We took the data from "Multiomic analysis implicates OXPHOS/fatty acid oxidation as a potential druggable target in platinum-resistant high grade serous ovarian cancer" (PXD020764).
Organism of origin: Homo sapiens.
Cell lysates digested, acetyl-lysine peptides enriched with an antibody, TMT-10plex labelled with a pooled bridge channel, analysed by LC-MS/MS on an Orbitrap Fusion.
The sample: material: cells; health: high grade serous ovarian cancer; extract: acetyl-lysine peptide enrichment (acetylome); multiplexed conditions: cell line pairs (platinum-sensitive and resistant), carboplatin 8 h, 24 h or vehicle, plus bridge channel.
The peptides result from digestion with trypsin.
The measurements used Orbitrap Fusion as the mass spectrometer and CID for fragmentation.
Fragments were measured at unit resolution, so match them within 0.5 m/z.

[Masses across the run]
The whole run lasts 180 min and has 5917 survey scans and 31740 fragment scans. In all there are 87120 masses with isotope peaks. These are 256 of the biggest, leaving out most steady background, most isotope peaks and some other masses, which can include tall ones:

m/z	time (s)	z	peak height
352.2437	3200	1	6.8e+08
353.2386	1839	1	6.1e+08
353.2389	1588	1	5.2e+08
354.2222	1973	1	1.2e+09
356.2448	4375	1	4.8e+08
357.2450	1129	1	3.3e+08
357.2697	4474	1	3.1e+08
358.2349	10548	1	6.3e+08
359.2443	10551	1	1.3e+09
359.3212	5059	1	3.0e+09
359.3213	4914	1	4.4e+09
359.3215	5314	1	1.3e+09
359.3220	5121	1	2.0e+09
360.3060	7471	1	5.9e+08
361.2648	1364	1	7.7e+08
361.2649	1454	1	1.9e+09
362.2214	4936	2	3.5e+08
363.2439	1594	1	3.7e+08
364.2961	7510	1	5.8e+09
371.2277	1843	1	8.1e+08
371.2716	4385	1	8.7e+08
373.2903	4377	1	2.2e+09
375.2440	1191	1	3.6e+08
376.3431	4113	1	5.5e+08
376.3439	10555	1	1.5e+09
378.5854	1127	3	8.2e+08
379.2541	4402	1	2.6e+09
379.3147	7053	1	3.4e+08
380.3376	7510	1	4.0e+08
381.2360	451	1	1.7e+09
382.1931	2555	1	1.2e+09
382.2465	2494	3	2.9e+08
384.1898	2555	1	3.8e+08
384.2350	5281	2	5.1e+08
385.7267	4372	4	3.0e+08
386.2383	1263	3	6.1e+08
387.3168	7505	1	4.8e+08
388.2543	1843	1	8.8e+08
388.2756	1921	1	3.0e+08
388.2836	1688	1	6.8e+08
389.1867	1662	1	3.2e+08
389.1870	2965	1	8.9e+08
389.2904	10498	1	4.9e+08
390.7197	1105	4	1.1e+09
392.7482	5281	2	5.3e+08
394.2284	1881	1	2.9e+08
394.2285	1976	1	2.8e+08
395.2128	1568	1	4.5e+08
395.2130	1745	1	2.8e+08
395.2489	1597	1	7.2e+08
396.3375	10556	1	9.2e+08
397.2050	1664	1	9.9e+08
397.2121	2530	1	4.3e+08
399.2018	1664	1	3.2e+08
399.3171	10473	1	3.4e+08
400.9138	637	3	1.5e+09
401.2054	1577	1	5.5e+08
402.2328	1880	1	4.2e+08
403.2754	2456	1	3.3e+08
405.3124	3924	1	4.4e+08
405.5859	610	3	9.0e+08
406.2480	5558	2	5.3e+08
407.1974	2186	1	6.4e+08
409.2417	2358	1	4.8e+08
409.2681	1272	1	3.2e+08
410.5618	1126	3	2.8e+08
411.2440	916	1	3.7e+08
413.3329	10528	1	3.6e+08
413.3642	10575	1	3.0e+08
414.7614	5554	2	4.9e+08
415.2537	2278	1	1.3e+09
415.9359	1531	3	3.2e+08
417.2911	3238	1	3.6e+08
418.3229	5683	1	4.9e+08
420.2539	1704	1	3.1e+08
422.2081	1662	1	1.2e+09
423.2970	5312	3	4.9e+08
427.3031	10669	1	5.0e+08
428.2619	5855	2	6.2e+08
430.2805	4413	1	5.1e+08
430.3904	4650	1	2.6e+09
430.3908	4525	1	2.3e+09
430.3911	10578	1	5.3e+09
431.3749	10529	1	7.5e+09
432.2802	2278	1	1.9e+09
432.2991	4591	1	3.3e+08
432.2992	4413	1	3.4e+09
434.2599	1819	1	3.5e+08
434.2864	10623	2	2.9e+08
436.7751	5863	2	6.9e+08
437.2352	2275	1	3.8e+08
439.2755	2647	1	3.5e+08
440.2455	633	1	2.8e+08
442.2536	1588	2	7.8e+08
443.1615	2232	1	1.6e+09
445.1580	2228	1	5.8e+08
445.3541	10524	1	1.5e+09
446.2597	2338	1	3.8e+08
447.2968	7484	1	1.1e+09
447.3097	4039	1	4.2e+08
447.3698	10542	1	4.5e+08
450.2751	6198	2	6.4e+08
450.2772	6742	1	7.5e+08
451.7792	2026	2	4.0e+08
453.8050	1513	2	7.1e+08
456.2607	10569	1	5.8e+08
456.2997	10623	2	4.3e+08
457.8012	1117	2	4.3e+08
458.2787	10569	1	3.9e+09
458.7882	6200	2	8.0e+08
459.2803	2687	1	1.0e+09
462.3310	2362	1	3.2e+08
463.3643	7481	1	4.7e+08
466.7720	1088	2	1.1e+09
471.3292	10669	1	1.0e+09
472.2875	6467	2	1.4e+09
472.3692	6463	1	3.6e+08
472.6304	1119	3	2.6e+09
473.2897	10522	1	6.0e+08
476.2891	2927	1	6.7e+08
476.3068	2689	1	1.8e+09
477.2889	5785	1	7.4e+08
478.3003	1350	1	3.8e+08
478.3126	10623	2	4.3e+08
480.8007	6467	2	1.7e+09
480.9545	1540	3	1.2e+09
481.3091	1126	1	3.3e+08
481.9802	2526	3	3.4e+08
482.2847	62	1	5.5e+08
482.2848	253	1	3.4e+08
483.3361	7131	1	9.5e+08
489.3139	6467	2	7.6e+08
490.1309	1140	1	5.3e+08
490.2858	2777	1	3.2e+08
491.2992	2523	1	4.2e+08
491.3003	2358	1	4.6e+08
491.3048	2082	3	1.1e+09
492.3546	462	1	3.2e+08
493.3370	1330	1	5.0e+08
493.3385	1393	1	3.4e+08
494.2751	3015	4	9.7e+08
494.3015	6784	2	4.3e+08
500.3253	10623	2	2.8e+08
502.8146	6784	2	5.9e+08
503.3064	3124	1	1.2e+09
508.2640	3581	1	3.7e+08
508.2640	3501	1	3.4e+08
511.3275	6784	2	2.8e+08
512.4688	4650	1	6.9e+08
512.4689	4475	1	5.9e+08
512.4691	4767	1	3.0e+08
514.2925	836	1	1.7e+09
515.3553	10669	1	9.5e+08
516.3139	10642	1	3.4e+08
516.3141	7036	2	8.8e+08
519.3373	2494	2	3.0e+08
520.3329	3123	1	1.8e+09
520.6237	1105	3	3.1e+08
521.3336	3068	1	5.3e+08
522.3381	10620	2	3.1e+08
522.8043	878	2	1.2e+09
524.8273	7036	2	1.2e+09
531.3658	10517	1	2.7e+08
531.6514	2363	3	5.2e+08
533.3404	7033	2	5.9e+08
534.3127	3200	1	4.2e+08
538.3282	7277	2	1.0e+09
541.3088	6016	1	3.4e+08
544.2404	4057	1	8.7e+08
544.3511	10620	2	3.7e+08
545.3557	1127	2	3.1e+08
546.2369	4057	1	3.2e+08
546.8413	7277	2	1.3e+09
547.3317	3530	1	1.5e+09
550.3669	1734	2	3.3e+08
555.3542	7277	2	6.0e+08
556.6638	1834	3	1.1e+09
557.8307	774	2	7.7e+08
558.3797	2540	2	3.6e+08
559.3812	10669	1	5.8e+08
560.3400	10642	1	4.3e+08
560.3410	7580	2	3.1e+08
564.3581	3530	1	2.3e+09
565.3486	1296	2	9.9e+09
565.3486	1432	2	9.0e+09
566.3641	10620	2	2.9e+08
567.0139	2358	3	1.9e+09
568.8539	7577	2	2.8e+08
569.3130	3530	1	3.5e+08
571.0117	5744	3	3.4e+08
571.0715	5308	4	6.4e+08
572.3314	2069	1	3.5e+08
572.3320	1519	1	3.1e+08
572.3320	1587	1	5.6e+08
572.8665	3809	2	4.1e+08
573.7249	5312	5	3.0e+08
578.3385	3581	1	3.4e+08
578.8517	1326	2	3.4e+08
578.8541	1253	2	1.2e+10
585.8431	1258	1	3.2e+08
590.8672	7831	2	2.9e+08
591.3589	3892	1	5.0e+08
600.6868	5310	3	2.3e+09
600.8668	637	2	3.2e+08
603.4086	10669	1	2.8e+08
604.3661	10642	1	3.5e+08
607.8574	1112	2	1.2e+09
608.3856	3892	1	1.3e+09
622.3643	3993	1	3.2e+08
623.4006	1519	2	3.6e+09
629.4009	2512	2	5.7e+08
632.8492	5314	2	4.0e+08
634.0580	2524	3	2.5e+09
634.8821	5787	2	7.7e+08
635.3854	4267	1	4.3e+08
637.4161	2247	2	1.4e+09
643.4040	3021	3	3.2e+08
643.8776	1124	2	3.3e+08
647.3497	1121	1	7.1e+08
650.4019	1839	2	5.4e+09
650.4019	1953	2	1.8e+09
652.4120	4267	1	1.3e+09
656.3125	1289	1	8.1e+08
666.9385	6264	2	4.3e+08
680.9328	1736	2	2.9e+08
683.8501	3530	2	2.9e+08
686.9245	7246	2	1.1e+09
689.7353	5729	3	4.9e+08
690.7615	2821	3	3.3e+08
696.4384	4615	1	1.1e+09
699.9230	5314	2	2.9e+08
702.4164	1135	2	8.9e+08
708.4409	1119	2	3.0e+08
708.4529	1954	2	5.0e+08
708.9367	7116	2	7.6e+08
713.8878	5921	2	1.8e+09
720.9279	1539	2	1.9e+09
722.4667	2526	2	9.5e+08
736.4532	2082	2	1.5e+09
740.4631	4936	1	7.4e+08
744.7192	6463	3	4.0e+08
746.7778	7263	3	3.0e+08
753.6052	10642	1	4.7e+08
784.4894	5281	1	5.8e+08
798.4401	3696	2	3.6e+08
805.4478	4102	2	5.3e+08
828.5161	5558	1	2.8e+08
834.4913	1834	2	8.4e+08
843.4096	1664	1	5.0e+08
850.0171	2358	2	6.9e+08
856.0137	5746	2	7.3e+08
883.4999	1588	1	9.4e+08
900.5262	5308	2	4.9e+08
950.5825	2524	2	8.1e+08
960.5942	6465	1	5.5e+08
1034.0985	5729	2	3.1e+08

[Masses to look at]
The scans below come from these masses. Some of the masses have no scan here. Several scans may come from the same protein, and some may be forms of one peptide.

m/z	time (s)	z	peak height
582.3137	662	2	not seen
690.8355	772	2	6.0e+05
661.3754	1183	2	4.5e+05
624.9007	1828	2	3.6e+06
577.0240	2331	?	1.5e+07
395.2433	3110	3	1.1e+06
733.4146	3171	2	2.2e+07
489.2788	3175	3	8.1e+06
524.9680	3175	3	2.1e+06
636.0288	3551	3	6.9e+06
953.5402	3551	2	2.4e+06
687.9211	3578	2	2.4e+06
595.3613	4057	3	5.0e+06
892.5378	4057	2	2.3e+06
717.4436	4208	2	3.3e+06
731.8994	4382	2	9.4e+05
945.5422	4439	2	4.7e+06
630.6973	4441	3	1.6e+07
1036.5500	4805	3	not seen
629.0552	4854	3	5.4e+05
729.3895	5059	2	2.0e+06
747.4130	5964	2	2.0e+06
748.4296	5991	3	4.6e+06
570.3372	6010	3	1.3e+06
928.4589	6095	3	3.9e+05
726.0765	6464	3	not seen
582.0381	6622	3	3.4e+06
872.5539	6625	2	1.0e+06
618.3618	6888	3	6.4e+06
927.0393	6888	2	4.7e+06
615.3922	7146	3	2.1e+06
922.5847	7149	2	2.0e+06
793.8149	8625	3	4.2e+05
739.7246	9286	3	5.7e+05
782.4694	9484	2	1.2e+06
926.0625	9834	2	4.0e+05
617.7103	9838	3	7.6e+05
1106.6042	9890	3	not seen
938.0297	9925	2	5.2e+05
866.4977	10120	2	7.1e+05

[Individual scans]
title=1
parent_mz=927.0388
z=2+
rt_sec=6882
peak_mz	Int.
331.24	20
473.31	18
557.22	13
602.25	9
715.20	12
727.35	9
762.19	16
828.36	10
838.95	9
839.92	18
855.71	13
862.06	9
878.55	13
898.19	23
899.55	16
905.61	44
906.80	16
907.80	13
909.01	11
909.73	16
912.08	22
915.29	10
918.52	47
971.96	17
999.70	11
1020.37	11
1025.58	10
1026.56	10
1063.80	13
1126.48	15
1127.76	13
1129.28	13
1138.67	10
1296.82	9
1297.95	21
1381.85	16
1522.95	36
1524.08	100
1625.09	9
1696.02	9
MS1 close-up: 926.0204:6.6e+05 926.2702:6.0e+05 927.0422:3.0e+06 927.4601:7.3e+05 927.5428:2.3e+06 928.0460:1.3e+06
Shortlist:
#1 (+229.16)-TPEAVQK(+42.01)LLEQGLR (0.99)
From: Fatty acid synthase (FASN, P49327)
Assignments:
b1: 331.24
y4: 473.31
b3: 557.22
y5: 602.25
y6: 715.20
b5: 727.35
y13++: 762.19
y7: 828.36
b6: 855.71
p-H2O++: 918.52
b7: 1025.58
y9: 1126.48
b8: 1138.67
y11: 1296.82
y13: 1522.95

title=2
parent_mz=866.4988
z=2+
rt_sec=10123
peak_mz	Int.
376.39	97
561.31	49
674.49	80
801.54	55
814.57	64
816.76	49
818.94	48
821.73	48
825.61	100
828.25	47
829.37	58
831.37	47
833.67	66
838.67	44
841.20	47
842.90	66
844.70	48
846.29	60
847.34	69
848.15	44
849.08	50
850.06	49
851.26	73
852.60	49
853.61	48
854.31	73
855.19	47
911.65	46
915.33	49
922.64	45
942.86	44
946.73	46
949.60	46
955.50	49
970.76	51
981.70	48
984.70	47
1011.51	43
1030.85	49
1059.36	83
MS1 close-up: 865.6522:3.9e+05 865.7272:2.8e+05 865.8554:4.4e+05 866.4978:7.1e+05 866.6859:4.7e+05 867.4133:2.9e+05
Shortlist:
#1 (+229.16)-AFLIWAYFDK(+229.16) (0.90)
From: m-AAA protease-interacting protein 1, mitochondrial (MAIP1, Q8WWC4)
Assignments:
y1: 376.39
b3: 561.31
b4: 674.49
y4: 801.54

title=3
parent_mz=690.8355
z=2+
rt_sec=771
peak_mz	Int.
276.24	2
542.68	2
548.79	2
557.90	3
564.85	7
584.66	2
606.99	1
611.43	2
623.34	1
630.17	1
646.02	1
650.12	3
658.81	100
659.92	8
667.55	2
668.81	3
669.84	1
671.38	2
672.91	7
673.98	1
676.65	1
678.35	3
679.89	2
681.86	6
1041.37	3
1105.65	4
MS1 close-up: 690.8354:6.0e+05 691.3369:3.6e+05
Shortlist:
#1 (+229.16)-EK(+42.01)EM(+15.99)NGETR (0.55)
From: Nucleolar RNA helicase 2 (DDX21, Q9NR30), if the peptide is right
Assignments:
y2: 276.24
b3: 658.81
b3 isotope: 659.92
p-H2O++: 681.86
b7: 1105.65

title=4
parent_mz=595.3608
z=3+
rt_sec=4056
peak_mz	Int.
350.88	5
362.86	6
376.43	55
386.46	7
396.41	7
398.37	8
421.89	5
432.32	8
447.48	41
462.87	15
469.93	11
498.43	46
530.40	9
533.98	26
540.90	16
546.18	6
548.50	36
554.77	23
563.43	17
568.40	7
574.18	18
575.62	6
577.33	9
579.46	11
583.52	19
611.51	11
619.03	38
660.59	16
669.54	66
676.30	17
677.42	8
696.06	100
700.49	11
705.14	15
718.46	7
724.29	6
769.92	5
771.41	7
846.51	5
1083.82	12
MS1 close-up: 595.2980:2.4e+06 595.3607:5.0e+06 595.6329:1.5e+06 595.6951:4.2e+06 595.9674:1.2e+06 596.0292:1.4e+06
Shortlist:
#1 (+229.16)-APQVVAEAAK(+42.01)TAK(+229.16) (0.99)
From: H/ACA ribonucleoprotein complex subunit DKC1 (DKC1, O60832)
Assignments:
y1: 376.43
b2 or b6++: 398.37
y6-H2O++: 421.89
y2: 447.48
b7++: 462.87
a3 or b8++: 498.43
y3-H2O: 530.40
b9++: 533.98
y3: 548.50
b10++: 619.03
b11-H2O++: 660.59
b11++: 669.54
b12-H2O++: 696.06
y4-H2O: 700.49
b12++: 705.14
y4: 718.46

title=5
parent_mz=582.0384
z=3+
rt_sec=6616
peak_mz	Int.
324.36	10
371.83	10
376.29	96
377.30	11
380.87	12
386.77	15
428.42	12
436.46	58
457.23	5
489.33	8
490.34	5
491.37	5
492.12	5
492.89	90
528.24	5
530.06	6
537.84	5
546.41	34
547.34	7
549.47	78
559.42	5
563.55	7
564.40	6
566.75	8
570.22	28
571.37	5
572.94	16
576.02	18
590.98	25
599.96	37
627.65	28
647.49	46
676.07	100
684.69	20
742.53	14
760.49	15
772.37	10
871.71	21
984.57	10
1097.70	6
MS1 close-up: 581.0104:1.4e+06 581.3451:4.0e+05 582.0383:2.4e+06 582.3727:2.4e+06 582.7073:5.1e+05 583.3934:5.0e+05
Shortlist:
#1 (+229.16)-SEGVVAVLLTK(+42.01)K(+229.16) (0.99)
From: Fatty acid synthase (FASN, P49327)
Assignments:
y3++: 324.36
y1: 376.29
y1 isotope: 377.30
y4++: 380.87
b6++: 386.77
b7++: 436.46
b8++: 492.89
y2: 546.41
y2 isotope: 547.34
b9++: 549.47
p-H2O+++: 576.02
b10-H2O++: 590.98
b10++: 599.96
y3: 647.49
b11-H2O++: 676.07
y4-H2O: 742.53
y4: 760.49
b6: 772.37
b8: 984.57
b9: 1097.70

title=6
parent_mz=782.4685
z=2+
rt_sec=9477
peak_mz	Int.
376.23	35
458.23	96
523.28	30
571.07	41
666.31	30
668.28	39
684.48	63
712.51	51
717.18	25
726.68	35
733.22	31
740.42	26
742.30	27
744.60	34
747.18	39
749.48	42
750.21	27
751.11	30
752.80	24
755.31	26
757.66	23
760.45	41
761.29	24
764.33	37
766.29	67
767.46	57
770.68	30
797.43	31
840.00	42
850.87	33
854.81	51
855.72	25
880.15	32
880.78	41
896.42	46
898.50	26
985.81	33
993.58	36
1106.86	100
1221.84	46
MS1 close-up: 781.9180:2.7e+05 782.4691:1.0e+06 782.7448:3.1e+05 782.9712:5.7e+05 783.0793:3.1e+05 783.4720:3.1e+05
Shortlist:
#1 (+229.16)-LDLLITYLNTR (0.99)
From: Caspase-8 (CASP8, Q14790)
Assignments:
b2: 458.23
y5: 666.31
b4: 684.48
y6: 767.46
b5: 797.43
b6: 898.50
y8: 993.58
y9: 1106.86
y10: 1221.84

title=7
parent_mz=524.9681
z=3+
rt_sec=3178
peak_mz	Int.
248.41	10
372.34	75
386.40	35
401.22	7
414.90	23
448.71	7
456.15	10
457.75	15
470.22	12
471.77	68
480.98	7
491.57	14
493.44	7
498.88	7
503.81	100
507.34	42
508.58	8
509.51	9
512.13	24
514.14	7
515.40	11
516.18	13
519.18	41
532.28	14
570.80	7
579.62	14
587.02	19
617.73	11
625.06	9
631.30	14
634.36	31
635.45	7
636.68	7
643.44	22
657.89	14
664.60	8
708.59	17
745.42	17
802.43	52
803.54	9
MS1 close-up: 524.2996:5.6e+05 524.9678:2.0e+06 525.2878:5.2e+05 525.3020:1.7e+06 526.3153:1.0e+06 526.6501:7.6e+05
Shortlist:
#1 (+229.16)-AK(+42.01)YHGNVMLLR (0.99)
From: Fatty acid synthase (FASN, P49327)
Assignments:
b4++: 386.40
y3: 401.22
b5++: 414.90
y8++: 470.22
b6++: 471.77
p-H2O+++: 519.18
y4: 532.28
b8++: 587.02
y5: 631.30
b3: 634.36
b3 isotope: 635.45
b9++: 643.44
y6: 745.42
y7: 802.43
y7 isotope: 803.54

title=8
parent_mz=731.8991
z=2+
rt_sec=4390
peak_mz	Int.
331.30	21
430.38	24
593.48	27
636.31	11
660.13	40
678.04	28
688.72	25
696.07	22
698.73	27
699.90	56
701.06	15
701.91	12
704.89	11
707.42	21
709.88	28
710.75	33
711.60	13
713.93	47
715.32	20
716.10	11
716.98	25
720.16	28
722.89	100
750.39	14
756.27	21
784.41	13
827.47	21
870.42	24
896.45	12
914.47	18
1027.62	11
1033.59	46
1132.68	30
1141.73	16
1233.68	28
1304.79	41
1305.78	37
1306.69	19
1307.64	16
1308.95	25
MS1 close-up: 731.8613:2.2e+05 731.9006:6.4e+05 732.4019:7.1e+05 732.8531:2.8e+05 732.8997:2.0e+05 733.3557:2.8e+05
Shortlist:
#1 (+229.16)-TVYYASLNFR (0.99)
From: Fatty acid synthase (FASN, P49327)
Assignments:
b1: 331.30
b2: 430.38
b3: 593.48
y5: 636.31
y6: 707.42
p-H2O++: 722.89
b5: 827.47
y7: 870.42
b6-H2O: 896.45
b6: 914.47
b7: 1027.62
y8: 1033.59
y9: 1132.68
b8: 1141.73

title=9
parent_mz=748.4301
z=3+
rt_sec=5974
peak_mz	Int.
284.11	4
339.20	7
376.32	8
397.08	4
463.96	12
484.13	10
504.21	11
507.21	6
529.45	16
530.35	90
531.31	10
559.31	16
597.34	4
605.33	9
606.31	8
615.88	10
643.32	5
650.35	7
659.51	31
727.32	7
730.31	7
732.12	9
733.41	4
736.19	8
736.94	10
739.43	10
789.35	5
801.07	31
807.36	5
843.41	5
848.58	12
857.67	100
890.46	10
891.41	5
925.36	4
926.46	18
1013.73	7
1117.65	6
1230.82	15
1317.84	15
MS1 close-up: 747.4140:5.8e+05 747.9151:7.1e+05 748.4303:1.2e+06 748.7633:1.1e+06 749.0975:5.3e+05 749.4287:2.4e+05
Shortlist:
#1 (+229.16)-DIM(+15.99)LATGK(+42.01)LSPDAIPGK(+229.16) (0.99)
From: Fatty acid synthase (FASN, P49327)
Assignments:
y1: 376.32
y7++: 463.96
y8++: 507.21
y3: 530.35
y3 isotope: 531.31
b8++: 559.31
b3: 605.33
b9++: 615.88
y4: 643.32
b10-H2O++: 650.35
b10++: 659.51
b5: 789.35
b13++: 801.07
b14-H2O++: 848.58
b14++: 857.67
b6: 890.46
b6 isotope: 891.41
y7: 926.46
y8: 1013.73
b8: 1117.65
b9: 1230.82
b10: 1317.84

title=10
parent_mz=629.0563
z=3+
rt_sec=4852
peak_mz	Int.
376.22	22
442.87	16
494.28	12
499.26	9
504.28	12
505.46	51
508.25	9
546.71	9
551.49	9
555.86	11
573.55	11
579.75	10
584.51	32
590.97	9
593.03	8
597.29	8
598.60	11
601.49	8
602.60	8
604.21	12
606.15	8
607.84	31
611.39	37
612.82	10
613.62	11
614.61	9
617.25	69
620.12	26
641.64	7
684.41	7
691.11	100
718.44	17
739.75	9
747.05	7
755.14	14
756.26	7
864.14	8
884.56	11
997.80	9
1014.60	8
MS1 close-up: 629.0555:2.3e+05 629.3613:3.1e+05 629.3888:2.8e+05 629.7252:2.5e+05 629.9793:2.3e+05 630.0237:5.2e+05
Shortlist:
#1 (+229.16)-QTVAVGVIK(+42.01)NVEK(+229.16) (0.99)
From: Elongation factor 1-alpha 2 (EEF1A2, Q05639)
Assignments:
y1: 376.22
b7++: 442.87
b8++: 499.26
y2: 505.46
y8++: 579.75
b9++: 584.51
y3: 604.21
b4-H2O: 611.39
y9-H2O++: 620.12
b10++: 641.64
b11++: 691.11
y4: 718.44
b7: 884.56
b8: 997.80

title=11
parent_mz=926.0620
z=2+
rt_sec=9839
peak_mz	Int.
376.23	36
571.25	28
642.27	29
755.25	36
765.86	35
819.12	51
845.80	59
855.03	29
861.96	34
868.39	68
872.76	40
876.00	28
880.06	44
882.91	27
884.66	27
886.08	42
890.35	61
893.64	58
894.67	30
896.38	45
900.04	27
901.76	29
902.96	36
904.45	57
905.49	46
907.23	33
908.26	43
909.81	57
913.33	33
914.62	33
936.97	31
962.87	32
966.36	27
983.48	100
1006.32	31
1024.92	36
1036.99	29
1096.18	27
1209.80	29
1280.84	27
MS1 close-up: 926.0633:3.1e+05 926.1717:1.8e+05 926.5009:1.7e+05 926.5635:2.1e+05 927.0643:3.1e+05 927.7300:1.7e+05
Shortlist:
#1 (+229.16)-VLEALLPLK(+42.01)GLEER (0.90)
From: Fatty acid synthase (FASN, P49327)
Assignments:
b3: 571.25
b4: 642.27
b5: 755.25
b6: 868.39
y7: 886.08
y8-NH3: 966.36
y8: 983.48
y9: 1096.18
y10: 1209.80
y11: 1280.84

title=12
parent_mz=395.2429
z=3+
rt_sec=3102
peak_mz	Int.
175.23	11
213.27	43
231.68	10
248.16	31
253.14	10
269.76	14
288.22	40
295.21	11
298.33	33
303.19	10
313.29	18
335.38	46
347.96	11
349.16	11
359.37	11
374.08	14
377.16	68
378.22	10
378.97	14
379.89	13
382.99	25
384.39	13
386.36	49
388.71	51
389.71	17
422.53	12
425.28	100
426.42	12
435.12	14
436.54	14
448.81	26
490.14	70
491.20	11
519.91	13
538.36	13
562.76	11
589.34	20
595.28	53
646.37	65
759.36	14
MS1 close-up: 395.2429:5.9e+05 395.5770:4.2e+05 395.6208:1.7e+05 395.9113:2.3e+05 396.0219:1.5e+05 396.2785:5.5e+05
Shortlist:
#1 (+229.16)-PYVGIHLR (0.99)
From: GDP-fucose protein O-fucosyltransferase 1 (POFUT1, Q9H488)
Assignments:
y1: 175.23
y3++: 213.27
y4++: 269.76
y2: 288.22
y5++: 298.33
y6++: 347.96
y3: 425.28
y3 isotope: 426.42
b6++: 448.81
b2: 490.14
b2 isotope: 491.20
y4: 538.36
b3: 589.34
y5: 595.28
b4: 646.37
b5: 759.36

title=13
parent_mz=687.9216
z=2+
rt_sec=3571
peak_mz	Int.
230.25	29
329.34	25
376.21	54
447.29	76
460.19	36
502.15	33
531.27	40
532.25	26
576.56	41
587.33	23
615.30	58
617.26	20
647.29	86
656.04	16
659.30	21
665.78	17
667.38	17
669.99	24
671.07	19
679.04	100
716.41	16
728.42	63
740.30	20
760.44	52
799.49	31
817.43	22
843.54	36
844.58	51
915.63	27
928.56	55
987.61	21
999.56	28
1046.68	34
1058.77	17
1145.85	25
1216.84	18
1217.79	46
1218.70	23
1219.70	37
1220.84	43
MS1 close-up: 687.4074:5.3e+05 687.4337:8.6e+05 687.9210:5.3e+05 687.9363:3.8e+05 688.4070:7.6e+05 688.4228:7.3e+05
Shortlist:
#1 (+229.16)-QSK(+42.01)LAEAK(+229.16) (0.99)
From: Golgin subfamily A member 6-like protein 1 (GOLGA6L1, Q8N7Z2) (or a close relative)
Assignments:
y1: 376.21
y2: 447.29
a3: 587.33
b3: 615.30
y4: 647.29
p-H2O++: 679.04
b4: 728.42
y5: 760.44
b5: 799.49
b6: 928.56
b7: 999.56

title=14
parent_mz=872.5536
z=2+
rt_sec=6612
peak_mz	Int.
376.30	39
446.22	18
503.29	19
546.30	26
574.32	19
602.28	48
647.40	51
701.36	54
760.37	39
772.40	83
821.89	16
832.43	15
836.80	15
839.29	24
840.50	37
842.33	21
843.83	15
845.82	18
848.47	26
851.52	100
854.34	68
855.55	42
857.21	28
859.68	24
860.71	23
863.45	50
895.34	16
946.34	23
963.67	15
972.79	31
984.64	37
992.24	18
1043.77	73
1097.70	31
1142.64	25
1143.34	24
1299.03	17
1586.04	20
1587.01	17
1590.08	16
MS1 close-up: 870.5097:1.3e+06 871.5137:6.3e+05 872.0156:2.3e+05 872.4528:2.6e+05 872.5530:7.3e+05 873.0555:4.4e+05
The same neutral mass as scan 5, in a different charge state and at about the same time. Shared peaks include scan 5's b6, b8, b9, y1, y2, y3 and y4.
Shortlist:
#1 (+229.16)-SEGVVAVLLTK(+42.01)K(+229.16) (0.99)
From: Fatty acid synthase (FASN, P49327)
Assignments:
y1: 376.30
b2: 446.22
b3: 503.29
y2: 546.30
a4: 574.32
b4: 602.28
y3: 647.40
b5: 701.36
y4: 760.37
b6: 772.40
p-H2O++: 863.45
y6: 972.79
b8: 984.64
y7: 1043.77
b9: 1097.70
y8: 1142.64
y10: 1299.03

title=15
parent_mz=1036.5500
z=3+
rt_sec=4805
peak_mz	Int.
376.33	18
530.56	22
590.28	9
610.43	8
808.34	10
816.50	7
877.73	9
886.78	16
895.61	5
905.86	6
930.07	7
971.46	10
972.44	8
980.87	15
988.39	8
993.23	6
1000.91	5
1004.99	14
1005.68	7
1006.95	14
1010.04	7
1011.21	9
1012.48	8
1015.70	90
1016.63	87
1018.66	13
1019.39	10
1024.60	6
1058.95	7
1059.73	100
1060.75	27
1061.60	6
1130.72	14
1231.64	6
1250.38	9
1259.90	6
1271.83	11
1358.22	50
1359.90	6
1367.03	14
Shortlist:
#1 (+229.16)-LTAEATGK(+42.01)DLSQESSSTAPGSEVTIK(+229.16) (0.90)
From: Nuclear receptor coactivator 2 (NCOA2, Q15596)
Assignments:
y1: 376.33
y8++: 530.56
y3: 590.28
b13++: 808.34
b6: 816.50
b15-H2O++: 886.78
b15++: 895.61
b16-H2O++: 930.07
a8: 1015.70
y8: 1059.73
y8 isotope: 1060.75
y9: 1130.72
y10: 1231.64
b23++: 1259.90
b10: 1271.83
b25++: 1367.03

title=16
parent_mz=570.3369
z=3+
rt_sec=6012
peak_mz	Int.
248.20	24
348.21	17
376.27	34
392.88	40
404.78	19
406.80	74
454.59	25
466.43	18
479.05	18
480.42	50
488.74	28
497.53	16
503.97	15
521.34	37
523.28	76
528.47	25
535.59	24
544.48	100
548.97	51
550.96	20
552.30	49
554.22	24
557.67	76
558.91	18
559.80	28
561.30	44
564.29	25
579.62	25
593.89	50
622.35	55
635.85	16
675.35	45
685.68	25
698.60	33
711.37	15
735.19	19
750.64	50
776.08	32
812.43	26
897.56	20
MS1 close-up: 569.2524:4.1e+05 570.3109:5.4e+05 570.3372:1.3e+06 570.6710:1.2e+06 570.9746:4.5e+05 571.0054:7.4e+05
Shortlist:
#1 (+229.16)-GLQFHFQVFK(+229.16) (0.99)
From: Histone-lysine N-methyltransferase SETMAR (SETMAR, Q53H47)
Assignments:
y1: 376.27
b5++: 406.80
b6++: 480.42
y2: 523.28
b7++: 544.48
p-H2O+++: 564.29
b8++: 593.89
y3: 622.35
b4: 675.35
y4: 750.64
b5: 812.43
y5: 897.56

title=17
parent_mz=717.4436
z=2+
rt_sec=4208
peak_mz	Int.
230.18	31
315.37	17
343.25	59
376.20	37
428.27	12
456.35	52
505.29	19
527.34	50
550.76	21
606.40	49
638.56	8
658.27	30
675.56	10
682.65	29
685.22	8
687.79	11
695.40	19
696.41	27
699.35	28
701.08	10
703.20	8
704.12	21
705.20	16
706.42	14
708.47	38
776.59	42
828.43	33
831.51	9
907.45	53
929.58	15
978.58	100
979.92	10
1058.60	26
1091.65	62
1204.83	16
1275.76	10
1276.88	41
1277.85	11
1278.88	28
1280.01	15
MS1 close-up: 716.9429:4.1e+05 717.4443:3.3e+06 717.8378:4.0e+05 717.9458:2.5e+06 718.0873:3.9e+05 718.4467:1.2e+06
Shortlist:
#1 (+229.16)-LIAMK(+42.01)TEK(+229.16) (0.99)
From: Nuclear receptor coactivator 2 (NCOA2, Q15596)
Assignments:
a1: 315.37
b1: 343.25
y1: 376.20
a2: 428.27
b2: 456.35
y2: 505.29
b3: 527.34
y3: 606.40
b4: 658.27
p-H2O++: 708.47
y4: 776.59
b5: 828.43
y5: 907.45
b6: 929.58
y6: 978.58
b7: 1058.60
y7: 1091.65

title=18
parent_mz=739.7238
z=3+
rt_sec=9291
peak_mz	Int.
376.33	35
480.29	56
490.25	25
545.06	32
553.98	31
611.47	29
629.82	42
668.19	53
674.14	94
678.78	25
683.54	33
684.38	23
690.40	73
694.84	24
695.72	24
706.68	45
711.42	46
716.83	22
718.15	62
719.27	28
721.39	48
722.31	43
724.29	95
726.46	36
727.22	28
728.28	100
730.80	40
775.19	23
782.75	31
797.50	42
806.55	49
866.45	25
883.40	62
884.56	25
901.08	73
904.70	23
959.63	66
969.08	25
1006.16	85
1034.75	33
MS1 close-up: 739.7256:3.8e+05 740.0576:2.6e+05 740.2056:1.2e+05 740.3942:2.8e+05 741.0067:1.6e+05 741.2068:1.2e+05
Shortlist:
#1 (+229.16)-FLEIGK(+42.01)FDLSQNHPLGM (0.99)
From: Fatty acid synthase (FASN, P49327)
Assignments:
b6++: 480.29
b2: 490.25
b7++ or y5: 553.98
b8++: 611.47
y11++: 629.82
y6 or b9++: 668.19
b10++: 711.42
b11++: 775.19
y8-NH3: 866.45
y8: 883.40
y8 isotope: 884.56
b13++: 901.08
b6: 959.63
b15++: 1006.16
b16++: 1034.75

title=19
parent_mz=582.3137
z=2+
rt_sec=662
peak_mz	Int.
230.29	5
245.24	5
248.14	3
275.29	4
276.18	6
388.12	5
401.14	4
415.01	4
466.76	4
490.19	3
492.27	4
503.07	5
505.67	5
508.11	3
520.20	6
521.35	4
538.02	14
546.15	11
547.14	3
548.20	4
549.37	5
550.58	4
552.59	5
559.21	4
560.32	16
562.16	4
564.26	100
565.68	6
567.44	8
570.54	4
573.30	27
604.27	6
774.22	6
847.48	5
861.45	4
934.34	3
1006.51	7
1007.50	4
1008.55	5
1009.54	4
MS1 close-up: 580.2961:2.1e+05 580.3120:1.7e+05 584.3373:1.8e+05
Shortlist:
#1 (+229.16)-SASEK(+42.01)SQR (0.99)
From: Myocardin-related transcription factor A (MRTFA, Q969V6)
Assignments:
y4: 560.32
p-H2O++: 573.30
b4: 604.27
y7: 847.48
b6: 861.45

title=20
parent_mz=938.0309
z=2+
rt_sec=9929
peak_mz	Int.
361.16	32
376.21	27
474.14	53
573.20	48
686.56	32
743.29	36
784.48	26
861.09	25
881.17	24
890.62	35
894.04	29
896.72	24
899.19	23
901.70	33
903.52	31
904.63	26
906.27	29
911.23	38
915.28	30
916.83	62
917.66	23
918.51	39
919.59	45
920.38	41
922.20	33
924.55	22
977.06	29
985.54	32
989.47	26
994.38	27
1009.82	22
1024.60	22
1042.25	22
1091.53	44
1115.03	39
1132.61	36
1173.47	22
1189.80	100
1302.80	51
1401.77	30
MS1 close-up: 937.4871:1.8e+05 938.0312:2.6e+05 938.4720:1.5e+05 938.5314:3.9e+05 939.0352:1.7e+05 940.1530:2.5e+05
Shortlist:
#1 (+229.16)-MIVLGFSNPINWVR (0.99)
From: m-AAA protease-interacting protein 1, mitochondrial (MAIP1, Q8WWC4)
Assignments:
b1: 361.16
b2: 474.14
b3: 573.20
b4: 686.56
b5: 743.29
y6: 784.48
b6: 890.62
y8: 985.54
b8: 1091.53
y9: 1132.61
y10: 1189.80
y11: 1302.80
y12: 1401.77

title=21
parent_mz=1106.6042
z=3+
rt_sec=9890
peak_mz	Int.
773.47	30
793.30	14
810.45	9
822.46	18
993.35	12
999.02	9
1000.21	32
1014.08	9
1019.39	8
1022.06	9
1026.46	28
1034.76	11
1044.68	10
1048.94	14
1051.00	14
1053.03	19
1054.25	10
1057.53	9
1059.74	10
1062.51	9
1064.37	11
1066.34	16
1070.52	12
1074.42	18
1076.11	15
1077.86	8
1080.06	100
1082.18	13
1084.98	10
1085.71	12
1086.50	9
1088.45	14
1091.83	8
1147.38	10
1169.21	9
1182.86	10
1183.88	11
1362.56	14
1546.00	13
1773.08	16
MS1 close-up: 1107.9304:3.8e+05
Shortlist:
#1 (+229.16)-LLQLLTTK(+42.01)SDQMEPSPLASSLSDTNK(+229.16) (0.60)
From: Nuclear receptor coactivator 2 (NCOA2, Q15596), if the peptide is right
Assignments:
y13++: 773.47
y5: 793.30
b5: 810.45
b12++: 822.46
y7: 993.35
y18-H2O++: 1059.74
y8-H2O: 1062.51
b8: 1182.86
y13: 1546.00
b13: 1773.08

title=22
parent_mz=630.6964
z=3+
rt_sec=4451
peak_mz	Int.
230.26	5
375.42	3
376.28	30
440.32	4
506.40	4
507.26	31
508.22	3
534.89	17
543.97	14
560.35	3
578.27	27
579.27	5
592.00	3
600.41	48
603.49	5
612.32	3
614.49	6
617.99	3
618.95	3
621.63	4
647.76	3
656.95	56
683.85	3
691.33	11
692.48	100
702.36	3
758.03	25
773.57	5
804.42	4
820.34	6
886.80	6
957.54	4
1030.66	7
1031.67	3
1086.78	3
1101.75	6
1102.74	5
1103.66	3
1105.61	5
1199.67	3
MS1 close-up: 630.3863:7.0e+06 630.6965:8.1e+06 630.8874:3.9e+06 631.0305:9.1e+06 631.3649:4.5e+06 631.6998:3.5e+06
Shortlist:
#1 (+229.16)-TDPASNTK(+42.01)LIAMK(+229.16) (0.99)
From: Nuclear receptor coactivator 2 (NCOA2, Q15596)
Assignments:
y1: 376.28
y2: 507.26
y2 isotope: 508.22
b8-H2O++: 534.89
b8++: 543.97
y3-H2O: 560.35
y3: 578.27
y3 isotope: 579.27
b9++: 600.41
b10-H2O++: 647.76
b10++: 656.95
y4: 691.33
b11++: 692.48
b12++: 758.03
y5: 804.42
y6-NH3: 957.54
b9: 1199.67

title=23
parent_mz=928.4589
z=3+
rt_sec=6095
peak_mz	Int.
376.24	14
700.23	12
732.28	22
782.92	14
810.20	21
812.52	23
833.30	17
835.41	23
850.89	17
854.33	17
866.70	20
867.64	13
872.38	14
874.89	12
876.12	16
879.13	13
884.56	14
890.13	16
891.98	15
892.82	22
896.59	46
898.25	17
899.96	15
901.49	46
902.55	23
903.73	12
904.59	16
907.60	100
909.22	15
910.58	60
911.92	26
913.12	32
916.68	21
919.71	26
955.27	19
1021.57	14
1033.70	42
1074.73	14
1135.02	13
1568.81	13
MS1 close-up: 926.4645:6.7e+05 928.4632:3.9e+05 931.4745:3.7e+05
Shortlist:
#1 (+229.16)-HAQPTC(+57.02)PGAQLC(+57.02)TVYYASLNFR (0.60)
From: Fatty acid synthase (FASN, P49327), if the peptide is right
Assignments:
b14++: 876.12
b7: 1021.57
y8: 1033.70
b17++: 1074.73

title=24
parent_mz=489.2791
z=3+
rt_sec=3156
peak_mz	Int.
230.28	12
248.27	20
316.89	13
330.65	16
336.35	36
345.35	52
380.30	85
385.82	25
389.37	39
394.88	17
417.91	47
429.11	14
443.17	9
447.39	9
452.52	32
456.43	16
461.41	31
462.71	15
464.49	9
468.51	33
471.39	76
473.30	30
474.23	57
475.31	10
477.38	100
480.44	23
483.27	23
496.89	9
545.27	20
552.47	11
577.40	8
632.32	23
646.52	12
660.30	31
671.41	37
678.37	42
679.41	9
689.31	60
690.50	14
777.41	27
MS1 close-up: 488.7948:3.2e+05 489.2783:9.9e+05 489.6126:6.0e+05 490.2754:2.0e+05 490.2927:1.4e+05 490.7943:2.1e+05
Shortlist:
#1 (+229.16)-VFTTVGSAEK(+42.01)R (0.99)
From: Fatty acid synthase (FASN, P49327)
Assignments:
y5++: 316.89
y6++: 345.35
b5-H2O++ or y10+++: 380.30
y7-H2O++: 385.82
b5++: 389.37
y7++: 394.88
b6++: 417.91
b7++: 461.41
y3: 474.23
y3 isotope: 475.31
p-H2O+++: 483.27
b8++: 496.89
y4: 545.27
b9-H2O++: 552.47
b3: 577.40
y5: 632.32
b10++: 646.52
b4: 678.37
b4 isotope: 679.41
y6: 689.31
y6 isotope: 690.50
b5: 777.41

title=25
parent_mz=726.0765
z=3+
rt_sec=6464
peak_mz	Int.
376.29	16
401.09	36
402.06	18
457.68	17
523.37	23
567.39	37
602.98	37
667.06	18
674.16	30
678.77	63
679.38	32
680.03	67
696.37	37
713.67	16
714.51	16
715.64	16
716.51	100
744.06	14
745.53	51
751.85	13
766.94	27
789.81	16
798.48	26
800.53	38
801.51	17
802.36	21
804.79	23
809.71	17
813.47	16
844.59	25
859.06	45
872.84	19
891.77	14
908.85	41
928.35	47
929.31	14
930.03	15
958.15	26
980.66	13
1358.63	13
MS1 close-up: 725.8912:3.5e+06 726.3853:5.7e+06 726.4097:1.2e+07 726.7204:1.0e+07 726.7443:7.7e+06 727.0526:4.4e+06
Shortlist:
#1 (+229.16)-LYTLQDK(+42.01)AQVADVVVSR (0.99)
From: Fatty acid synthase (FASN, P49327)
Assignments:
b7++: 567.39
b8++: 602.98
b9++: 667.06
b10++: 716.51
y7: 745.53
b11++: 751.85
b12-H2O++: 800.53
b12++: 809.71
y8: 844.59
b13++: 859.06
b14++: 908.85
b15++: 958.15

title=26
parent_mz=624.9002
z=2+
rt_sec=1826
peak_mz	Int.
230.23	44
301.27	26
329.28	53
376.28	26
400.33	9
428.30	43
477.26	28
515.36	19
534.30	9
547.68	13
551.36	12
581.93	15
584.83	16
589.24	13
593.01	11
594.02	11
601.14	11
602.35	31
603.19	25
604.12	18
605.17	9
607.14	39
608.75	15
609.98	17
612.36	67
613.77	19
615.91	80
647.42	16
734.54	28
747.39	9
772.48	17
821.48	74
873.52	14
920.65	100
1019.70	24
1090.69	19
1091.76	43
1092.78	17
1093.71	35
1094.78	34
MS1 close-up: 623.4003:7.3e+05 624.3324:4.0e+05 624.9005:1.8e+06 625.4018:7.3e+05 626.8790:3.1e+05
Shortlist:
#1 (+229.16)-VVSSK(+42.01)TK(+229.16) (0.99)
From: Nucleolar RNA helicase 2 (DDX21, Q9NR30)
Assignments:
a1: 301.27
b1: 329.28
y1: 376.28
a2: 400.33
b2: 428.30
y2: 477.26
b3: 515.36
b4: 602.35
p-H2O++: 615.91
y3: 647.42
y4: 734.54
b5: 772.48
y5: 821.48
b6: 873.52
y6: 920.65

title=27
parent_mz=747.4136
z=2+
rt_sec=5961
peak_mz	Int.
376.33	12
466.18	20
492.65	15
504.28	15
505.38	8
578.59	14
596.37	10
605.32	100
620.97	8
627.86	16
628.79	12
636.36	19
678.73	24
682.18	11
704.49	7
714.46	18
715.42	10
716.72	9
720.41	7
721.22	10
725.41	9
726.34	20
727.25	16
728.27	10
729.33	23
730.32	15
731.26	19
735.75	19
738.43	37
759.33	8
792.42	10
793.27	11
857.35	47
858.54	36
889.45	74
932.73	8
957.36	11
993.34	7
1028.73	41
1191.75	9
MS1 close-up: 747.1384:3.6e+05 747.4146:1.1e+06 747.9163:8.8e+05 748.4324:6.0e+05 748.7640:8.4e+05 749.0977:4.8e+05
Shortlist:
#1 (+229.16)-EFVPGVK(+42.01)YGNI (0.99)
From: Polyadenylate-binding protein-interacting protein 2 (PAIP2, Q9BPZ3)
Assignments:
y4: 466.18
b8++: 596.37
b3: 605.32
y5: 636.36
b10++: 682.18
p-H2O++: 738.43
b5: 759.33
y7: 792.42
y8: 889.45
b7: 1028.73
b8: 1191.75

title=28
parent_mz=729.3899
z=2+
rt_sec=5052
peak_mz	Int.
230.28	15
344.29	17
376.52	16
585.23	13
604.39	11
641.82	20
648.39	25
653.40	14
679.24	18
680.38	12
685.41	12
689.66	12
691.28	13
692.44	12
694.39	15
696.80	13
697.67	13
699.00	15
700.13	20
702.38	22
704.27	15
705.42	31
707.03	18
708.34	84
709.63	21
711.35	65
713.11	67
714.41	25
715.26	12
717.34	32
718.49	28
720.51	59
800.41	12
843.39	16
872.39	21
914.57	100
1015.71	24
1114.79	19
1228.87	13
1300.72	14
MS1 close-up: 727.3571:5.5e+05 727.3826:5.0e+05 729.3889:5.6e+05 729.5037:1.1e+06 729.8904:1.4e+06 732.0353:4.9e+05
Shortlist: none found

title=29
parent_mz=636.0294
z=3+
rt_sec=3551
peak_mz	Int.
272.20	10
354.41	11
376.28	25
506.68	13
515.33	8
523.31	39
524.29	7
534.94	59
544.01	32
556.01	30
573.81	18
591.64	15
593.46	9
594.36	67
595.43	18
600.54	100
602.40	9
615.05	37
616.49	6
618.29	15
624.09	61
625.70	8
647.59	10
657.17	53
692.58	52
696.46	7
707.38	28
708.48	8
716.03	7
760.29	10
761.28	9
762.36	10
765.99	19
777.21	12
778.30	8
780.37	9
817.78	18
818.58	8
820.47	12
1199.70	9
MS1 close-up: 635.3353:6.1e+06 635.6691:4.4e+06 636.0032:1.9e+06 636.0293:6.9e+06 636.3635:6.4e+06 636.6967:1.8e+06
Against scan 22, the neutral mass is about 16.00 Da heavier. Shared peaks include scan 22's b8++, b9, b9++, b10++, b11++ and y1. Moved by the same mass, divided by the ion's charge: that scan's b12++ to 765.99, y2 to 523.31, y3 to 594.36, y4 to 707.38, y5 to 820.47.
Shortlist:
#1 (+229.16)-TDPASNTK(+42.01)LIAM(+15.99)K(+229.16) (0.90)
From: Nuclear receptor coactivator 2 (NCOA2, Q15596)
Assignments:
b3++: 272.20
y4++: 354.41
y1: 376.28
a3: 515.33
y2: 523.31
y2 isotope: 524.29
b8-H2O++: 534.94
b8++: 544.01
y3: 594.36
y3 isotope: 595.43
b9++: 600.54
b10++: 657.17
b11++: 692.58
y4: 707.38
y4 isotope: 708.48
b12++: 765.99
y5: 820.47
b9: 1199.70

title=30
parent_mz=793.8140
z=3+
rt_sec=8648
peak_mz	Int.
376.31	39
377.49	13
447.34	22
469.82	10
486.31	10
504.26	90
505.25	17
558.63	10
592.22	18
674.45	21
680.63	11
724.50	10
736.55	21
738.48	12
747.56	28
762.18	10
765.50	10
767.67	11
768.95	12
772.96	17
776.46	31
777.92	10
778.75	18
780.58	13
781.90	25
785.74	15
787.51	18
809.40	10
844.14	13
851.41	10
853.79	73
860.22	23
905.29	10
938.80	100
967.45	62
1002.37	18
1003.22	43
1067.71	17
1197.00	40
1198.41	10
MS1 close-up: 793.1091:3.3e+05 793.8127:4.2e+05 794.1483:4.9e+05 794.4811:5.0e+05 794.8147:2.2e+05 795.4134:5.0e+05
Shortlist:
#1 (+229.16)-VVVQVLAEEPEAVLK(+42.01)GAK(+229.16) (0.90)
From: Fatty acid synthase (FASN, P49327)
Assignments:
y1: 376.31
y1 isotope: 377.49
y2: 447.34
y3-H2O: 486.31
y3: 504.26
y3 isotope: 505.25
y4: 674.45
b5-H2O: 736.55
b12-H2O++: 738.48
b12++: 747.56
y5: 787.51
b14++: 853.79
b15++ or b7: 938.80
b16++: 967.45
b8: 1067.71

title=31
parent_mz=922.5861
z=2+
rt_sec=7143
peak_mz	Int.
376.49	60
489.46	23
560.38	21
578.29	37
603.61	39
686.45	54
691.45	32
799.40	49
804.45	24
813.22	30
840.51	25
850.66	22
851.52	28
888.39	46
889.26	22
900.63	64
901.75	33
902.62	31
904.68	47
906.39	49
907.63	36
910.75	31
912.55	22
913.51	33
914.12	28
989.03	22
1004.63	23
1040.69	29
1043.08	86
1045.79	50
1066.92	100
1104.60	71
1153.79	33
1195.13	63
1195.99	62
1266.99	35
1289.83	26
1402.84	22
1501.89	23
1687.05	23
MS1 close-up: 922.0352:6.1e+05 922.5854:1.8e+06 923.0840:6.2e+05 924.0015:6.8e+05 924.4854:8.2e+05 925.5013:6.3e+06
Shortlist:
#1 (+229.16)-GQTK(+42.01)LLQLLTTK(+229.16) (0.99)
From: Nuclear receptor coactivator 2 (NCOA2, Q15596)
Assignments:
y1: 376.49
y3-H2O: 560.38
y3: 578.29
b4: 686.45
y4: 691.45
b5: 799.40
y5: 804.45
b6: 912.55
p-H2O++: 913.51
b7: 1040.69
y7: 1045.79
b8: 1153.79
b9: 1266.99

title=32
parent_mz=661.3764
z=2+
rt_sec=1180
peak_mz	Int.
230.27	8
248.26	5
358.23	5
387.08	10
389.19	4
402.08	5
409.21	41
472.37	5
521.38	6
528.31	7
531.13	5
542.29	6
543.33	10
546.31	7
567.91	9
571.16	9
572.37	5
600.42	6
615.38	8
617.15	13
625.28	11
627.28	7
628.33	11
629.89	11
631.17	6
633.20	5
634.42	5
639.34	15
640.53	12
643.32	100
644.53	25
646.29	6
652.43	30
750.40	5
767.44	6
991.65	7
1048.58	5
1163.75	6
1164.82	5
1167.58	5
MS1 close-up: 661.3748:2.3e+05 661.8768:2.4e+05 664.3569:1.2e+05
Shortlist:
#1 (+229.16)-TGYQAK(+42.01)QVR (0.98)
From: Fatty acid synthase (FASN, P49327)
Assignments:
y3: 402.08
y5-H2O: 625.28
y5: 643.32
p-H2O++: 652.43
b5: 750.40
y8: 991.65
b7: 1048.58

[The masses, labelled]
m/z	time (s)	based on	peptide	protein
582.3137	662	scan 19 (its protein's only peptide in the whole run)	(+229.16)-SASEK(+42.01)SQR	MRTFA (rests on one peptide)
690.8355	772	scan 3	(+229.16)-EK(+42.01)EM(+15.99)NGETR (uncertain)	DDX21, if the peptide is right
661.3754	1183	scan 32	(+229.16)-TGYQAK(+42.01)QVR	FASN
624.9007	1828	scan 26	(+229.16)-VVSSK(+42.01)TK(+229.16)	DDX21
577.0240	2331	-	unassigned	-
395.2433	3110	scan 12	(+229.16)-PYVGIHLR	POFUT1
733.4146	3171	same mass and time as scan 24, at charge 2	(+229.16)-VFTTVGSAEK(+42.01)R	FASN
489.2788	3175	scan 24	(+229.16)-VFTTVGSAEK(+42.01)R	FASN
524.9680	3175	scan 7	(+229.16)-AK(+42.01)YHGNVMLLR	FASN
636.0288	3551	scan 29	(+229.16)-TDPASNTK(+42.01)LIAM(+15.99)K(+229.16)	NCOA2
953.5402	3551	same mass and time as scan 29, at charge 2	(+229.16)-TDPASNTK(+42.01)LIAM(+15.99)K(+229.16)	NCOA2
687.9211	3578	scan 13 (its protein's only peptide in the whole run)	(+229.16)-QSK(+42.01)LAEAK(+229.16)	GOLGA6L1 (or a close relative) (rests on one peptide)
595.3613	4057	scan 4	(+229.16)-APQVVAEAAK(+42.01)TAK(+229.16)	DKC1
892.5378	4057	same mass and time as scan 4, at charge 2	(+229.16)-APQVVAEAAK(+42.01)TAK(+229.16)	DKC1
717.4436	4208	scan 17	(+229.16)-LIAMK(+42.01)TEK(+229.16)	NCOA2
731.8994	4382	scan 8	(+229.16)-TVYYASLNFR	FASN
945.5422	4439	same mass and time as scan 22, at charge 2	(+229.16)-TDPASNTK(+42.01)LIAMK(+229.16)	NCOA2
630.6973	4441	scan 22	(+229.16)-TDPASNTK(+42.01)LIAMK(+229.16)	NCOA2
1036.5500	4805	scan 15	(+229.16)-LTAEATGK(+42.01)DLSQESSSTAPGSEVTIK(+229.16)	NCOA2
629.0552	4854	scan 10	(+229.16)-QTVAVGVIK(+42.01)NVEK(+229.16)	EEF1A2
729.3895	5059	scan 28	unassigned	-
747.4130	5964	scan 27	(+229.16)-EFVPGVK(+42.01)YGNI	PAIP2
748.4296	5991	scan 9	(+229.16)-DIM(+15.99)LATGK(+42.01)LSPDAIPGK(+229.16)	FASN
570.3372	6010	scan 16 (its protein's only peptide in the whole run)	(+229.16)-GLQFHFQVFK(+229.16)	SETMAR (rests on one peptide)
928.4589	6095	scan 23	(+229.16)-HAQPTC(+57.02)PGAQLC(+57.02)TVYYASLNFR (uncertain)	FASN, if the peptide is right
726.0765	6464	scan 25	(+229.16)-LYTLQDK(+42.01)AQVADVVVSR	FASN
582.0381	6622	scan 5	(+229.16)-SEGVVAVLLTK(+42.01)K(+229.16)	FASN
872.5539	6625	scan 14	(+229.16)-SEGVVAVLLTK(+42.01)K(+229.16)	FASN
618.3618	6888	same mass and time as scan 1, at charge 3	(+229.16)-TPEAVQK(+42.01)LLEQGLR	FASN
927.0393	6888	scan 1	(+229.16)-TPEAVQK(+42.01)LLEQGLR	FASN
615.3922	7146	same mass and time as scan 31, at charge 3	(+229.16)-GQTK(+42.01)LLQLLTTK(+229.16)	NCOA2
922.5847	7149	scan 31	(+229.16)-GQTK(+42.01)LLQLLTTK(+229.16)	NCOA2
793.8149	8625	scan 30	(+229.16)-VVVQVLAEEPEAVLK(+42.01)GAK(+229.16)	FASN
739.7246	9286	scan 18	(+229.16)-FLEIGK(+42.01)FDLSQNHPLGM	FASN
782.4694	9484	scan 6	(+229.16)-LDLLITYLNTR	CASP8
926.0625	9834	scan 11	(+229.16)-VLEALLPLK(+42.01)GLEER	FASN
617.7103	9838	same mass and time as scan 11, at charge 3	(+229.16)-VLEALLPLK(+42.01)GLEER	FASN
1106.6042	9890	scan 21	(+229.16)-LLQLLTTK(+42.01)SDQMEPSPLASSLSDTNK(+229.16) (uncertain)	NCOA2, if the peptide is right
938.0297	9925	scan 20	(+229.16)-MIVLGFSNPINWVR	MAIP1
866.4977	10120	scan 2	(+229.16)-AFLIWAYFDK(+229.16)	MAIP1

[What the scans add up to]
- Scans 1, 5, 7, 8, 9, 11, 14, 18, 24, 25, 30 and 32: 11 peptides of Fatty acid synthase (FASN, P49327). These scans cover residues 225-236, 430-443, 1066-1082, 1565-1591, 1695-1705, 1766-1782, 1852-1869, 1922-1930, 2383-2396 and 2437-2447 of its 2511 residues. Scan 23 may belong here too.
- Scans 2 and 20: 2 peptides of m-AAA protease-interacting protein 1, mitochondrial (MAIP1, Q8WWC4). These scans cover residues 110-123 and 128-137 of its 291 residues.
- Scans 15, 17, 22, 29 and 31: 4 peptides of Nuclear receptor coactivator 2 (NCOA2, Q15596). These scans cover residues 637-648, 706-731 and 773-788 of its 1464 residues. Scan 21 may belong here too.